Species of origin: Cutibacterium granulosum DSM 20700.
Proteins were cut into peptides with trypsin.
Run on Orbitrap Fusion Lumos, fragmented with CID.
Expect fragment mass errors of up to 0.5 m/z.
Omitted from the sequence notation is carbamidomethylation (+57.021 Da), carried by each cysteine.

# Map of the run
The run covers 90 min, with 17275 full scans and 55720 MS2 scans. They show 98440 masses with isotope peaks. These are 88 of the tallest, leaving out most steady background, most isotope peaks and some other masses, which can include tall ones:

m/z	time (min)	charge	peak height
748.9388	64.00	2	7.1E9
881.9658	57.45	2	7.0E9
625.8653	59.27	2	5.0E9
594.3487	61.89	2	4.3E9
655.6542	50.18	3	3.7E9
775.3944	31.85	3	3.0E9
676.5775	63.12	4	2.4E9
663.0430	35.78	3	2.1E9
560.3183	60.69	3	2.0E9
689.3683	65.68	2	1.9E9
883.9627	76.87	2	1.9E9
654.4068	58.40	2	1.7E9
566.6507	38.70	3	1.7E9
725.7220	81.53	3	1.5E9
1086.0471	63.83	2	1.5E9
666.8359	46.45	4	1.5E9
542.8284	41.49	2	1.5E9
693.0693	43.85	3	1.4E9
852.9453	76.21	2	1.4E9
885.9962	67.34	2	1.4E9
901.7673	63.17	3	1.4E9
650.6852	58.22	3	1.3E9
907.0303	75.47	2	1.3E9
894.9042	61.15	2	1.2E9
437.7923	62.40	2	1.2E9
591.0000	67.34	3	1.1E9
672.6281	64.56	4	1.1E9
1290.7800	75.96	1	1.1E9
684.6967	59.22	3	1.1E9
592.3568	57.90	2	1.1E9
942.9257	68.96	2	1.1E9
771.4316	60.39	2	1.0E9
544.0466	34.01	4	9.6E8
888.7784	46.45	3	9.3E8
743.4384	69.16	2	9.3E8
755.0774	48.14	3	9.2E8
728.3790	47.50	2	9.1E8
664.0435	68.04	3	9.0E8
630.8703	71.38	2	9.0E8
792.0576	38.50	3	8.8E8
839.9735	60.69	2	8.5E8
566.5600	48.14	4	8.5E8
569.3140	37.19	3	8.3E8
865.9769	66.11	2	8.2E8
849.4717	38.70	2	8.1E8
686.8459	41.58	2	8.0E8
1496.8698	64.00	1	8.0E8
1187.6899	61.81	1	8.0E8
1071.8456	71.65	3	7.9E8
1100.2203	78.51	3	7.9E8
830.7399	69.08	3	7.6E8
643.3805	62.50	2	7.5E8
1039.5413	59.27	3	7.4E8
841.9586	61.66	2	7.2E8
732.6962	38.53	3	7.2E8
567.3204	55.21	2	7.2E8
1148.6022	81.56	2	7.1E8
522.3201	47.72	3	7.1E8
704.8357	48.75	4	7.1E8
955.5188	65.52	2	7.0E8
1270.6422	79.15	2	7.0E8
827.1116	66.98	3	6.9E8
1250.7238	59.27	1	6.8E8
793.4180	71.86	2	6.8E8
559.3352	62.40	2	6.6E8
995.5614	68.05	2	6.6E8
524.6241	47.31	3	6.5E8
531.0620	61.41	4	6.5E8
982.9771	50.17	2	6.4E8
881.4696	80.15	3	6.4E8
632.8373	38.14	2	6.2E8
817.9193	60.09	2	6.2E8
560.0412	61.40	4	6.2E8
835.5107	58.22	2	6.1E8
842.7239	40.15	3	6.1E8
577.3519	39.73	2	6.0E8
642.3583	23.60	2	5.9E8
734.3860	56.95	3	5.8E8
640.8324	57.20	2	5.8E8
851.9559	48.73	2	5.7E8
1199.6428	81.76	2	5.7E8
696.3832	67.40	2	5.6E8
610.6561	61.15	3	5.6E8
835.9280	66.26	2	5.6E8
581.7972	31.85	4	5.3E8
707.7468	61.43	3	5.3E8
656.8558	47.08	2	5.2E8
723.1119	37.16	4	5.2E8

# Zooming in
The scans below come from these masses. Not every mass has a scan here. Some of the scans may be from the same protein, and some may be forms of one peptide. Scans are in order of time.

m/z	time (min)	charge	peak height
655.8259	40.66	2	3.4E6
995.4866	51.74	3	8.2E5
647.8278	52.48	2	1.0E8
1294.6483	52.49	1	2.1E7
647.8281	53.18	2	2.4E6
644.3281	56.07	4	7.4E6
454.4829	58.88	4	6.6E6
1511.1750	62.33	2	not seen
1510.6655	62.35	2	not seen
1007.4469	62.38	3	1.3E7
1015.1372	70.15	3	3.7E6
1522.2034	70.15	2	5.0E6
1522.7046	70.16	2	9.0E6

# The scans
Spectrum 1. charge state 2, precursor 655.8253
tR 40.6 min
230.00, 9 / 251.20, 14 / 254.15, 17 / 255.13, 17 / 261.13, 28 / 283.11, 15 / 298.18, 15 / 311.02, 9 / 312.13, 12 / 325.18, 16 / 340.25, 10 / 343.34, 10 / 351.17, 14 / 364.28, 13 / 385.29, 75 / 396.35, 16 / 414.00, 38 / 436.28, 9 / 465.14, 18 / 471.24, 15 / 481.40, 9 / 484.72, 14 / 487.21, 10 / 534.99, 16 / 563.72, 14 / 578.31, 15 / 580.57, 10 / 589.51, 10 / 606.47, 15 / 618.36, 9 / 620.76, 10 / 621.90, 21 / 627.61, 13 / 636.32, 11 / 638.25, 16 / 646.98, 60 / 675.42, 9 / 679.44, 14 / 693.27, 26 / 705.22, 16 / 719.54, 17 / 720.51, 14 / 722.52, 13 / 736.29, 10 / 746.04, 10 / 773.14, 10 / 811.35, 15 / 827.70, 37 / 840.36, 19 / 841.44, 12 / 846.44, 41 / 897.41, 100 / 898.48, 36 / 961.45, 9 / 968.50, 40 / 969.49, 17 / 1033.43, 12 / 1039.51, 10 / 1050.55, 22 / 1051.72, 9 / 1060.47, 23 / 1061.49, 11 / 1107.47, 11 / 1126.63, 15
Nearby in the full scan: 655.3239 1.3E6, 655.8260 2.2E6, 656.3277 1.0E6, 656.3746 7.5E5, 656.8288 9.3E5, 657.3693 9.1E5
Matched peaks: y3 +GGK (261.13), y6 +M(ox)GI (578.31), y7 +D (693.27), y8 +F (840.36), y9 +G (897.41), y10 +A (968.50), y10^2 (484.72), y11 +A (1039.51), y12 +S (1126.63), y12^2 (563.72), b6 (471.24), b7 +F (618.36), b11 (1050.55), b12 +G (1107.47), b3-H2O (254.15), b4-H2O (325.18), precursor-H2O^2 (646.98), y8 13C (841.44), y9 13C (898.48), y10 13C (969.49), b11 13C (1051.72)
Possible identities:
1. ALSAAGFDM(ox)GIGGK (confident, 99%)

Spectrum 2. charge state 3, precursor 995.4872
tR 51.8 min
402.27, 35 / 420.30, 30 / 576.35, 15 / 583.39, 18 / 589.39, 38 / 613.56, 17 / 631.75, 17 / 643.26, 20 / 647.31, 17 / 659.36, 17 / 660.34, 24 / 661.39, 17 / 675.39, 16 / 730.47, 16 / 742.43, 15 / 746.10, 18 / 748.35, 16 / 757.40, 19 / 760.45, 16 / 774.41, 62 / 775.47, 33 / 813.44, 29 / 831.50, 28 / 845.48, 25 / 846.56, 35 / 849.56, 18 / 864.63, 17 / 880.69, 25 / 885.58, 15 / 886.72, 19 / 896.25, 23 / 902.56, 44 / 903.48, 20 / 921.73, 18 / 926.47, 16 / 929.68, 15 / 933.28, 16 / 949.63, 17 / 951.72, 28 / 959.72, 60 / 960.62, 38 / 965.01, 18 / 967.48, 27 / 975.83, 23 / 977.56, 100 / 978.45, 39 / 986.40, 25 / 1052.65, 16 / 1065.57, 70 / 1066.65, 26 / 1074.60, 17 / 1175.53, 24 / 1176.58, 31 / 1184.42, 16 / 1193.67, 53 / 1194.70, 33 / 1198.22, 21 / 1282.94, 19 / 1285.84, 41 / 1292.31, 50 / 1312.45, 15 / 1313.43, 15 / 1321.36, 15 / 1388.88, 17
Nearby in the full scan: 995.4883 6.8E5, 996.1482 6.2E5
Matched peaks: y5 (589.39), y6 +A (660.34), y7 +N (774.41), y8 +Q (902.56), y9 +Y (1065.57), y10 +Q (1193.67), y18^2 (975.83), y24^2 (1285.84), y25^2 +A (1321.36), b16^2 (746.10), b18^2 +NS (846.56), b19^2 +V (896.25), b24^2 (1198.22), y7-NH3 (757.40), y10-NH3 (1176.58), y15-H2O^2 (845.48), b26^2 or y25-H2O^2 (1312.45), y7 13C (775.47), y9 13C (1066.65), y10 13C (1194.70)
Possible identities:
1. ALSAAGFDMGIGGKDVNSVQYQNANNSVR at M+1 (fairly confident, 95%)

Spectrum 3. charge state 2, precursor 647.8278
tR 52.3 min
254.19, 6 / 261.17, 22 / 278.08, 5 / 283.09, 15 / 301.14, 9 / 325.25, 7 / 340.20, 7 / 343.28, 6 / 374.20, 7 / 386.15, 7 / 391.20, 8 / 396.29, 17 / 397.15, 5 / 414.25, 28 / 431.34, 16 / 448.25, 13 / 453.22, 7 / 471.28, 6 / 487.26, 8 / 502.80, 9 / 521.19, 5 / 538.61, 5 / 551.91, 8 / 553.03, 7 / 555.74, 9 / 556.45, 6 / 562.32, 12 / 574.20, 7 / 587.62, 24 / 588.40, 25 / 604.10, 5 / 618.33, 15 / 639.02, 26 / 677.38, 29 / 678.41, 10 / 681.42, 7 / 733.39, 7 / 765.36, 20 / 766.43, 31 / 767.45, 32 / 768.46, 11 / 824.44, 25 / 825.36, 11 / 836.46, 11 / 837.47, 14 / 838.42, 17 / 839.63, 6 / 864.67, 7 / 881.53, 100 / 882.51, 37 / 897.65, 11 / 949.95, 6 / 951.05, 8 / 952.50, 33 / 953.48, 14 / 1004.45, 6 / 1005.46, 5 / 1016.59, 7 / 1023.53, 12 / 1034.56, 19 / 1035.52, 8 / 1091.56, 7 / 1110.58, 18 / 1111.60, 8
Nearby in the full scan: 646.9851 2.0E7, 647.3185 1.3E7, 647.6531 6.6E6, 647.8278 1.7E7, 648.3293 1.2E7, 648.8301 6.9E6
Against scan 1, this peptide measures about 15.99 Da lighter. The peaks in common include scan 1's b6, b7 and y3. Moved by the same mass: scan 1's b11 to 1034.56, b12 to 1091.56, y6 to 562.32, y7 to 677.38, y8 to 824.44.
Matched peaks: y3 +GGK (261.17), y4 +I (374.20), y5 +G (431.34), y6 +M (562.32), y7 +D (677.38), y8 +F (824.44), y9 +G (881.53), y10 +A (952.50), y11 +A (1023.53), y12 +S (1110.58), y12^2 (555.74), b4 (343.28), b5 +A (414.25), b6 +G (471.28), b7 +F (618.33), b8 +D (733.39), b11 +MGI (1034.56), b12 +G (1091.56), b3-H2O (254.19), b4-H2O (325.25), b5-H2O (396.29), b6-H2O (453.22), b11-H2O (1016.59), a9 (836.46), precursor-H2O^2 (639.02), b5-H2O 13C (397.15), y7 13C (678.41), y8 13C (825.36), y9 13C (882.51), y10 13C (953.48), b11 13C (1035.52), y12 13C (1111.60)
Possible identities:
1. ALSAAGFDMGIGGK (confident, 99%)

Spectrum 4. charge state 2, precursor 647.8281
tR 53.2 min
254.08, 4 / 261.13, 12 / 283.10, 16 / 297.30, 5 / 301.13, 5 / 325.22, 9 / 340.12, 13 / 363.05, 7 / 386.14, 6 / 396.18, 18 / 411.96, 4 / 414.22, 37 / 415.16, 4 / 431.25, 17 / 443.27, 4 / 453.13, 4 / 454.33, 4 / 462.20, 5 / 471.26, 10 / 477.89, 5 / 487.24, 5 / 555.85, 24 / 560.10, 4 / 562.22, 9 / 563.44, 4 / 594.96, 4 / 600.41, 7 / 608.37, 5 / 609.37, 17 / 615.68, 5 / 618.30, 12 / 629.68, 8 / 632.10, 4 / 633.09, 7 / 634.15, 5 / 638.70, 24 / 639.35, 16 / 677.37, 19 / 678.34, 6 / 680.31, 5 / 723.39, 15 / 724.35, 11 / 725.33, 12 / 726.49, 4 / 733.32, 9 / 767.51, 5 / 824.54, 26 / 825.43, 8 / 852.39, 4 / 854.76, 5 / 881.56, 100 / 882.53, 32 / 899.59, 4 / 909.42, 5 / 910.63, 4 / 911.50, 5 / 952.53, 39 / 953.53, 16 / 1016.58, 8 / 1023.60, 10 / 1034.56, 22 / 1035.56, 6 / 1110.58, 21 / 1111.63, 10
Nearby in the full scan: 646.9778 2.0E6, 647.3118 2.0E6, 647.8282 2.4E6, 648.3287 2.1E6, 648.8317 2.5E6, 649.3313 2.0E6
Same precursor as scan 3. The peaks in common include scan 3's y6, y7, y8, y9, y10, y11, y12 and y12^2.
Matched peaks: y3 +GGK (261.13), y5 +GI (431.25), y6 +M (562.22), y7 +D (677.37), y8 +F (824.54), y9 +G (881.56), y10 +A (952.53), y11 +A (1023.60), y12 +S (1110.58), y12^2 (555.85), b5 (414.22), b6 +G (471.26), b7 +F (618.30), b8 +D (733.32), b11 +MGI (1034.56), b3-H2O (254.08), b4-H2O (325.22), b5-H2O (396.18), b7-H2O (600.41), b11-H2O (1016.58), a5 (386.14), a6 (443.27), precursor-H2O^2 (638.70), b5 13C (415.16), y7 13C (678.34), y8 13C (825.43), y9 13C (882.53), y10 13C (953.53), b11 13C (1035.56), y12 13C (1111.63)
Possible identities:
1. ALSAAGFDMGIGGK (confident, 99%)

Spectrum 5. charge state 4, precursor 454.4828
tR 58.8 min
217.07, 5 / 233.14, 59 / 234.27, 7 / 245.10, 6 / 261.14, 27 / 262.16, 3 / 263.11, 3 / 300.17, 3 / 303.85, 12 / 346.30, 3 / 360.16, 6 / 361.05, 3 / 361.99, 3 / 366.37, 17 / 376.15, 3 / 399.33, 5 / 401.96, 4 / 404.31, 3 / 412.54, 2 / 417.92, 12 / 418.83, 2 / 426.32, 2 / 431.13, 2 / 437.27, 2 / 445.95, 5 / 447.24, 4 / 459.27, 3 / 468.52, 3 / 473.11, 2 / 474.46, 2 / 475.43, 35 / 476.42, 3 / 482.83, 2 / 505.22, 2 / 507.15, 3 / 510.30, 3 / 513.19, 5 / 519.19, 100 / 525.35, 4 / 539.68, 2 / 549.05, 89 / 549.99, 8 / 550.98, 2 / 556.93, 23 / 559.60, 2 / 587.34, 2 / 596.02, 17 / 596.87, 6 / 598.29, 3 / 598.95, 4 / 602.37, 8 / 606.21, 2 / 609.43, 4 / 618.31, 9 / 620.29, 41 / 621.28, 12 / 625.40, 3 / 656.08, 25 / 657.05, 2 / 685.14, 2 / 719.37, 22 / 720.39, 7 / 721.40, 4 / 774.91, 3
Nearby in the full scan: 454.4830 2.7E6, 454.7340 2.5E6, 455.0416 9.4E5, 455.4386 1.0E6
Matched peaks: y4^2 (303.85), y6^2 +ID (417.92), y7^2 +D (475.43), y8^2 +F (549.05), y8^3 (366.37), y10^2 +DV (656.08), y12^3 +DE (519.19), y13^3 +L (556.93), b2 +FL (261.14), b3 +D (376.15), b4 +E (505.22), b5 +D (620.29), b6 +V (719.37), b5-H2O (602.37), a2 (233.14), b5 13C (621.28)
Possible identities:
1. FLDEDVFDIDKFRR (confident, 99%)

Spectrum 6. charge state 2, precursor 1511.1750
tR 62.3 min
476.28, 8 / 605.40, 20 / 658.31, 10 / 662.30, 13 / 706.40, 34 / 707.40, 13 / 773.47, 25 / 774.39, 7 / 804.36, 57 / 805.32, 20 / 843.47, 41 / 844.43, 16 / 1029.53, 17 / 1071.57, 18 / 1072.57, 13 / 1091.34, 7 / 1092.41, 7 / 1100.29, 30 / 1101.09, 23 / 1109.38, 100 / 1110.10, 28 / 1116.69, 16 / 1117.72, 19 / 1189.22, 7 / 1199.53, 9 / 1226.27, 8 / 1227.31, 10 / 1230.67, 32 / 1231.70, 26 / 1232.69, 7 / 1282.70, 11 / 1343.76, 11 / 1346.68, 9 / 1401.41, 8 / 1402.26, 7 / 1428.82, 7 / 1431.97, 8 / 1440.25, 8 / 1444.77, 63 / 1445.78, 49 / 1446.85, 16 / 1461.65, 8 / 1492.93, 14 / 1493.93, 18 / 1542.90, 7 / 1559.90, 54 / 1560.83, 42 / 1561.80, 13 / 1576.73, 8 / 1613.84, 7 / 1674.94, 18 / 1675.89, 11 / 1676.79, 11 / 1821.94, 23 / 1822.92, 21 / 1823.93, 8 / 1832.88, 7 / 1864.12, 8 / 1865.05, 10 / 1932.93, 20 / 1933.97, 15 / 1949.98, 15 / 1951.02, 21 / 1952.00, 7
Matched peaks: y6 (605.40), y7 +T (706.40), y8 +H (843.47), y9 +W (1029.53), y10 +S (1116.69), y11 +N (1230.67), y12 +I (1343.76), y13 +T (1444.77), y14 +D (1559.90), y15 +D (1674.94), y16 +F (1821.94), y17 +Q (1949.98), y20^2 +PGI (1109.38), b7 (804.36), b10 +PGI (1071.57), b11 +Q (1199.53), b12 +F (1346.68), b13 +D (1461.65), b14 +D (1576.73), y14-NH3 (1542.90), y17-NH3 (1932.93), y20-H2O^2 (1100.29), y7 13C (707.40), b7 13C (805.32), y8 13C (844.43), b10 13C (1072.57), y11 13C (1231.70), y13 13C (1445.78), y14 13C (1560.83), y15 13C (1675.89), y16 13C (1822.92), y17-NH3 13C (1933.97), y17 13C (1951.02)
Possible identities:
1. AAWECADPGIQFDDTINSWHTSANTGR at M+1 (fairly confident, 85%)
2. AAWECADPGIQFDDTIN(deam)SWHTSANTGR (doubtful, 10%)
The extra dalton could be deamidation or an isotope peak.

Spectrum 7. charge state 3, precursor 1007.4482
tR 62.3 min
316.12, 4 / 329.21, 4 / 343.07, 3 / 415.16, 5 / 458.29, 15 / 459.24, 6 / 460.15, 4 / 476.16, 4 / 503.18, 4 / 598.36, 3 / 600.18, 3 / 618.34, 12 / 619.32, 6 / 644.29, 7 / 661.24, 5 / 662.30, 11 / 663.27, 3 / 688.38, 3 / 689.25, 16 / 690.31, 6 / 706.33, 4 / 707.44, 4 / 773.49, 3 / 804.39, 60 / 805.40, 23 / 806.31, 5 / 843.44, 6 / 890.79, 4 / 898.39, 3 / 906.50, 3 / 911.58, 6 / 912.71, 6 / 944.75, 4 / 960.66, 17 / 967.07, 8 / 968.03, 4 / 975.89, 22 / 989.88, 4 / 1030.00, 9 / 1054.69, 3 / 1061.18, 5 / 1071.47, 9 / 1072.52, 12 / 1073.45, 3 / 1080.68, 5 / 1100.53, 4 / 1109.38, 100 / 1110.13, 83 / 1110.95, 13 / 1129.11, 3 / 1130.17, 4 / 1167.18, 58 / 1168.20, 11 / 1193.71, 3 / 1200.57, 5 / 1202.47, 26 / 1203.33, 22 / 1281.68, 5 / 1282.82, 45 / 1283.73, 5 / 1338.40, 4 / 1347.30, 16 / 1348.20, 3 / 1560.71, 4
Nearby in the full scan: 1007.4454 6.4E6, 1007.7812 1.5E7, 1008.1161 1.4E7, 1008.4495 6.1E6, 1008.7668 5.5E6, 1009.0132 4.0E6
Matched peaks: y7 (706.33), y8 +H (843.44), y16^2 (911.58), y17^2 +Q (975.89), y20^2 +PGI (1109.38), y22^2 +AD (1202.47), b3 +AAW (329.21), b4 +E (458.29), b5 +C (618.34), b6 +A (689.25), b7 +D (804.39), b10 +PGI (1071.47), b19-H2O^2 (1080.68), b4 13C (459.24), b5 13C (619.32), b6 13C (690.31), b7 13C (805.40)
Possible identities:
1. AAWECADPGIQFDDTINSWHTSANTGR (fairly confident, 90%)

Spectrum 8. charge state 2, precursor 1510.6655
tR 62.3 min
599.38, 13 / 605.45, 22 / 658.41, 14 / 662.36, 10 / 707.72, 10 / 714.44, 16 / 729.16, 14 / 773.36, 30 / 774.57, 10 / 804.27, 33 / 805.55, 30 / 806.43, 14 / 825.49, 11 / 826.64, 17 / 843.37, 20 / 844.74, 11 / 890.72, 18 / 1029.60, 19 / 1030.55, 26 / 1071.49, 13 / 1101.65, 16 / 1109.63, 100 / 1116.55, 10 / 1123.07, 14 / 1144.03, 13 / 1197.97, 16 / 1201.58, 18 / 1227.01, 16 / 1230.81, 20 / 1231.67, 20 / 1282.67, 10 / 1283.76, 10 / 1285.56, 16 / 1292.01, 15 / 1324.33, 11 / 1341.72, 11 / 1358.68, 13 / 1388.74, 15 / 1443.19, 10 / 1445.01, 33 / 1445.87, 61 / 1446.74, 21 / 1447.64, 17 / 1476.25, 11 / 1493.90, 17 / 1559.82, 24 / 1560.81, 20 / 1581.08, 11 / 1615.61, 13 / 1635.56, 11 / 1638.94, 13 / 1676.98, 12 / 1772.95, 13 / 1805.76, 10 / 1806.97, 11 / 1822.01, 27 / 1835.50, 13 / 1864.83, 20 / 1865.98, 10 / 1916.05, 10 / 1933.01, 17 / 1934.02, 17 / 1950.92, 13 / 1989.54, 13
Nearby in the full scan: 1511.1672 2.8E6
Same neutral mass as scan 7, at another charge and at about the same time. Shared peaks include that scan's b7, b10 and y8.
Matched peaks: y6 (605.45), y8 +HT (843.37), y9 +W (1029.60), y10 +S (1116.55), y11 +N (1230.81), y13 +TI (1445.01), y14 +D (1559.82), y16 +FD (1822.01), b7 (804.27), b10 +PGI (1071.49), y8-H2O (825.49), y17-NH3 (1933.01), b16-H2O (1772.95), y11 13C (1231.67), y14 13C (1560.81), y17-NH3 13C (1934.02)
Possible identities:
1. AAWECADPGIQFDDTINSWHTSANTGR (fairly confident, 90%)

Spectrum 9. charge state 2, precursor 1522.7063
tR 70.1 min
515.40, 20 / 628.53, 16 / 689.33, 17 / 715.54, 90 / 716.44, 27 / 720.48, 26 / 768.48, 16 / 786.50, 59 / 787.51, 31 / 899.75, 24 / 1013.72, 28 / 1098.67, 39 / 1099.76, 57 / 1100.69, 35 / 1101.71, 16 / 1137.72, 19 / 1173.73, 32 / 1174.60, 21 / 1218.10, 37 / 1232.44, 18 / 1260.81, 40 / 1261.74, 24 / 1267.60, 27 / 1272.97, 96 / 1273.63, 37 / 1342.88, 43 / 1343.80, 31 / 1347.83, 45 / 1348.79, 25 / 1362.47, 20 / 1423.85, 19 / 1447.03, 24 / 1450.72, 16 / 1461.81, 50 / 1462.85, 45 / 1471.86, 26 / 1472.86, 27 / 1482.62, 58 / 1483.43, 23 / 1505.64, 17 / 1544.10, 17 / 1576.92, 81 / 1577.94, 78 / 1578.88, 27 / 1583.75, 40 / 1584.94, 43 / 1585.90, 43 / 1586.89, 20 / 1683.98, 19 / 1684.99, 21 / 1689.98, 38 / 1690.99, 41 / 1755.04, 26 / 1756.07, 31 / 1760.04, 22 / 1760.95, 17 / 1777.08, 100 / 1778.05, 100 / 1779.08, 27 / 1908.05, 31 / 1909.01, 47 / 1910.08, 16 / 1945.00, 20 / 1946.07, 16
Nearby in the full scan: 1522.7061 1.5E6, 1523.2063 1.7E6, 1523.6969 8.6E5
Matched peaks: y4 (515.40), y5 +L (628.53), y6 +S (715.54), y7 +A (786.50), y8 +L (899.75), y9 +N (1013.72), y10 +C (1173.73), y11 +S (1260.81), y12 +S (1347.83), y13 +N (1461.81), y14 +D (1576.92), y15 +L (1689.98), y16 +S (1777.08), y17 +M (1908.05), y22^2 (1272.97), b11 (1267.60), y16-NH3 (1760.04), b13-NH3 (1450.72), y6 13C (716.44), y7 13C (787.51), y10 13C (1174.60), y11 13C (1261.74), y12 13C (1348.79), y13 13C (1462.85), y14 13C (1577.94), y15 13C (1690.99), y16-NH3 13C (1760.95), y16 13C (1778.05)
Possible identities:
1. INASNPCSEYMSLDNSSCNLASLNLLR at M+1 (leaning, 75%)
2. IN(deam)ASNPCSEYMSLDNSSCNLASLNLLR (doubtful, 5%)
3. INASNPCSEYMSLDN(deam)SSCNLASLNLLR (doubtful, 5%)
4. INASN(deam)PCSEYMSLDNSSCNLASLNLLR (doubtful, 5%)
The extra dalton could be deamidation or an isotope peak.

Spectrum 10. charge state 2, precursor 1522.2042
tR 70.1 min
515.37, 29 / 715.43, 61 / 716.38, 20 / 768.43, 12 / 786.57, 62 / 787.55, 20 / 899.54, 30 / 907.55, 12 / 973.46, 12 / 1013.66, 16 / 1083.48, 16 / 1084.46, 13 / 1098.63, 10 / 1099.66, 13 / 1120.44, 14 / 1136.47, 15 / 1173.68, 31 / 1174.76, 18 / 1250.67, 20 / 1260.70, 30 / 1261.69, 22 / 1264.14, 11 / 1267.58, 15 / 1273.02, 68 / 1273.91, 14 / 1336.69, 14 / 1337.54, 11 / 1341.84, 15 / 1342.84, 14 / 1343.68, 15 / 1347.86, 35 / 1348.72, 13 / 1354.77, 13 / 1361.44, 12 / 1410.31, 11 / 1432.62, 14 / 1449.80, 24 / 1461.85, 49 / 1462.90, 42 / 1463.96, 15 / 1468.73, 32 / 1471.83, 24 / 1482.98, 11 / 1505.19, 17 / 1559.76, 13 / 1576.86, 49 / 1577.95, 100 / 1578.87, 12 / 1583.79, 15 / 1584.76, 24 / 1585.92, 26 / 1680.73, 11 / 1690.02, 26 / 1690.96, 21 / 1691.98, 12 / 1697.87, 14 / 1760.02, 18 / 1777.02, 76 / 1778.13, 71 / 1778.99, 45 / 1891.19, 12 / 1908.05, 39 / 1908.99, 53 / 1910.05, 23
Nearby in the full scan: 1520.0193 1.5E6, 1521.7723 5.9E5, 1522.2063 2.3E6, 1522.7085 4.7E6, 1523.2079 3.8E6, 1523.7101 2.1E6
Matched peaks: y4 (515.37), y6 +SL (715.43), y7 +A (786.57), y8 +L (899.54), y9 +N (1013.66), y10 +C (1173.68), y11 +S (1260.70), y12 +S (1347.86), y13 +N (1461.85), y14 +D (1576.86), y15 +L (1690.02), y16 +S (1777.02), y17 +M (1908.05), y22^2 (1273.02), b9 (973.46), b10 +Y (1136.47), b11 +M (1267.58), b11-NH3 (1250.67), b12-H2O (1336.69), y6 13C (716.38), y7 13C (787.55), y10 13C (1174.76), y11 13C (1261.69), y12 13C (1348.72), y13 13C (1462.90), y15 13C (1690.96), y16 13C (1778.13), y17 13C (1908.99)
Possible identities:
1. INASNPCSEYMSLDNSSCNLASLNLLR (confident, 99%)

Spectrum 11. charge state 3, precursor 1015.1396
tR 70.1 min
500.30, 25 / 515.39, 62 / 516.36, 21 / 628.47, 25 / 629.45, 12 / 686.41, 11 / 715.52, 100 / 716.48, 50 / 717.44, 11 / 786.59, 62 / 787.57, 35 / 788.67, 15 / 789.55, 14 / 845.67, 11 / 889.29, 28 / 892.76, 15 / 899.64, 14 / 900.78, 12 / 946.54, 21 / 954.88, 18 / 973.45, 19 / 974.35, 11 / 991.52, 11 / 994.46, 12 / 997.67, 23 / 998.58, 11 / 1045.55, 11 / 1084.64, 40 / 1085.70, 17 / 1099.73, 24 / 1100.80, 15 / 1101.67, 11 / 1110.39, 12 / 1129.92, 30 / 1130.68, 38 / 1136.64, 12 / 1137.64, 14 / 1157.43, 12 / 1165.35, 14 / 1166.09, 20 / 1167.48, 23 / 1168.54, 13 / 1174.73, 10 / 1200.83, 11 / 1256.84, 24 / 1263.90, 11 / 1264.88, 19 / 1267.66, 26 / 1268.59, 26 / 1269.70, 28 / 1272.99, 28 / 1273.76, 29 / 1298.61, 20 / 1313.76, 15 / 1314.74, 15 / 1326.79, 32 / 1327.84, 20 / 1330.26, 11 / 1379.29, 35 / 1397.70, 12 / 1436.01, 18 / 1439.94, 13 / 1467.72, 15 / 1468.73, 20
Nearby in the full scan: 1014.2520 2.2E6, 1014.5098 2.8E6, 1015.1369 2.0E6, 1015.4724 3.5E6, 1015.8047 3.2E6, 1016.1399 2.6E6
The same neutral mass as scan 10, in a different charge state and at about the same time. Shared peaks include scan 10's b9, b10, b11, y4, y6, y7 and y8.
Matched peaks: y4 (515.39), y5 +L (628.47), y6 +S (715.52), y7 +A (786.59), y8 +L (899.64), y15^2 (845.67), y16^2 +S (889.29), b5 (500.30), b9 (973.45), b10 +Y (1136.64), b11 +M (1267.66), b13 +SL (1467.72), b16^2 +DNS (892.76), b20^2 (1129.92), b21^2 +A (1165.35), y4 13C (516.36), y5 13C (629.45), y6 13C (716.48), y7 13C (787.57), b9 13C (974.35), b11 13C (1268.59)
Possible identities:
1. INASNPCSEYMSLDNSSCNLASLNLLR (fairly confident, 90%)

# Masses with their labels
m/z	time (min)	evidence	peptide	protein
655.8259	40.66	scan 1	ALSAAGFDM(ox)GIGGK	Vitamin B12-dependent ribonucleotide reductase (U1FF72)
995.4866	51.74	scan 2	ALSAAGFDMGIGGKDVNSVQYQNANNSVR at M+1	Vitamin B12-dependent ribonucleotide reductase (U1FF72)
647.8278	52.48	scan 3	ALSAAGFDMGIGGK	Vitamin B12-dependent ribonucleotide reductase (U1FF72)
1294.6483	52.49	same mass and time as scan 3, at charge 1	ALSAAGFDMGIGGK	Vitamin B12-dependent ribonucleotide reductase (U1FF72)
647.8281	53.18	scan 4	ALSAAGFDMGIGGK	Vitamin B12-dependent ribonucleotide reductase (U1FF72)
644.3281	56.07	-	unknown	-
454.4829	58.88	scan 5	FLDEDVFDIDKFRR	Vitamin B12-dependent ribonucleotide reductase (U1FF72)
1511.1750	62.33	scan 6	AAWECADPGIQFDDTINSWHTSANTGR at M+1	Vitamin B12-dependent ribonucleotide reductase (U1FF72)
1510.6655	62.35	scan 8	AAWECADPGIQFDDTINSWHTSANTGR	Vitamin B12-dependent ribonucleotide reductase (U1FF72)
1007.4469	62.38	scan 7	AAWECADPGIQFDDTINSWHTSANTGR	Vitamin B12-dependent ribonucleotide reductase (U1FF72)
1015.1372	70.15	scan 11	INASNPCSEYMSLDNSSCNLASLNLLR	Vitamin B12-dependent ribonucleotide reductase (U1FF72)
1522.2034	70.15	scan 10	INASNPCSEYMSLDNSSCNLASLNLLR	Vitamin B12-dependent ribonucleotide reductase (U1FF72)
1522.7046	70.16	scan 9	INASNPCSEYMSLDNSSCNLASLNLLR at M+1 (uncertain)	Vitamin B12-dependent ribonucleotide reductase (U1FF72)

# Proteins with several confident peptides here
- Scans 1, 2, 3, 4, 5, 6, 7, 8, 9, 10 and 11: 5 peptides of Vitamin B12-dependent ribonucleotide reductase (H641_01046, U1FF72). These scans cover residues 259-287 and 328-395 of its 950 residues.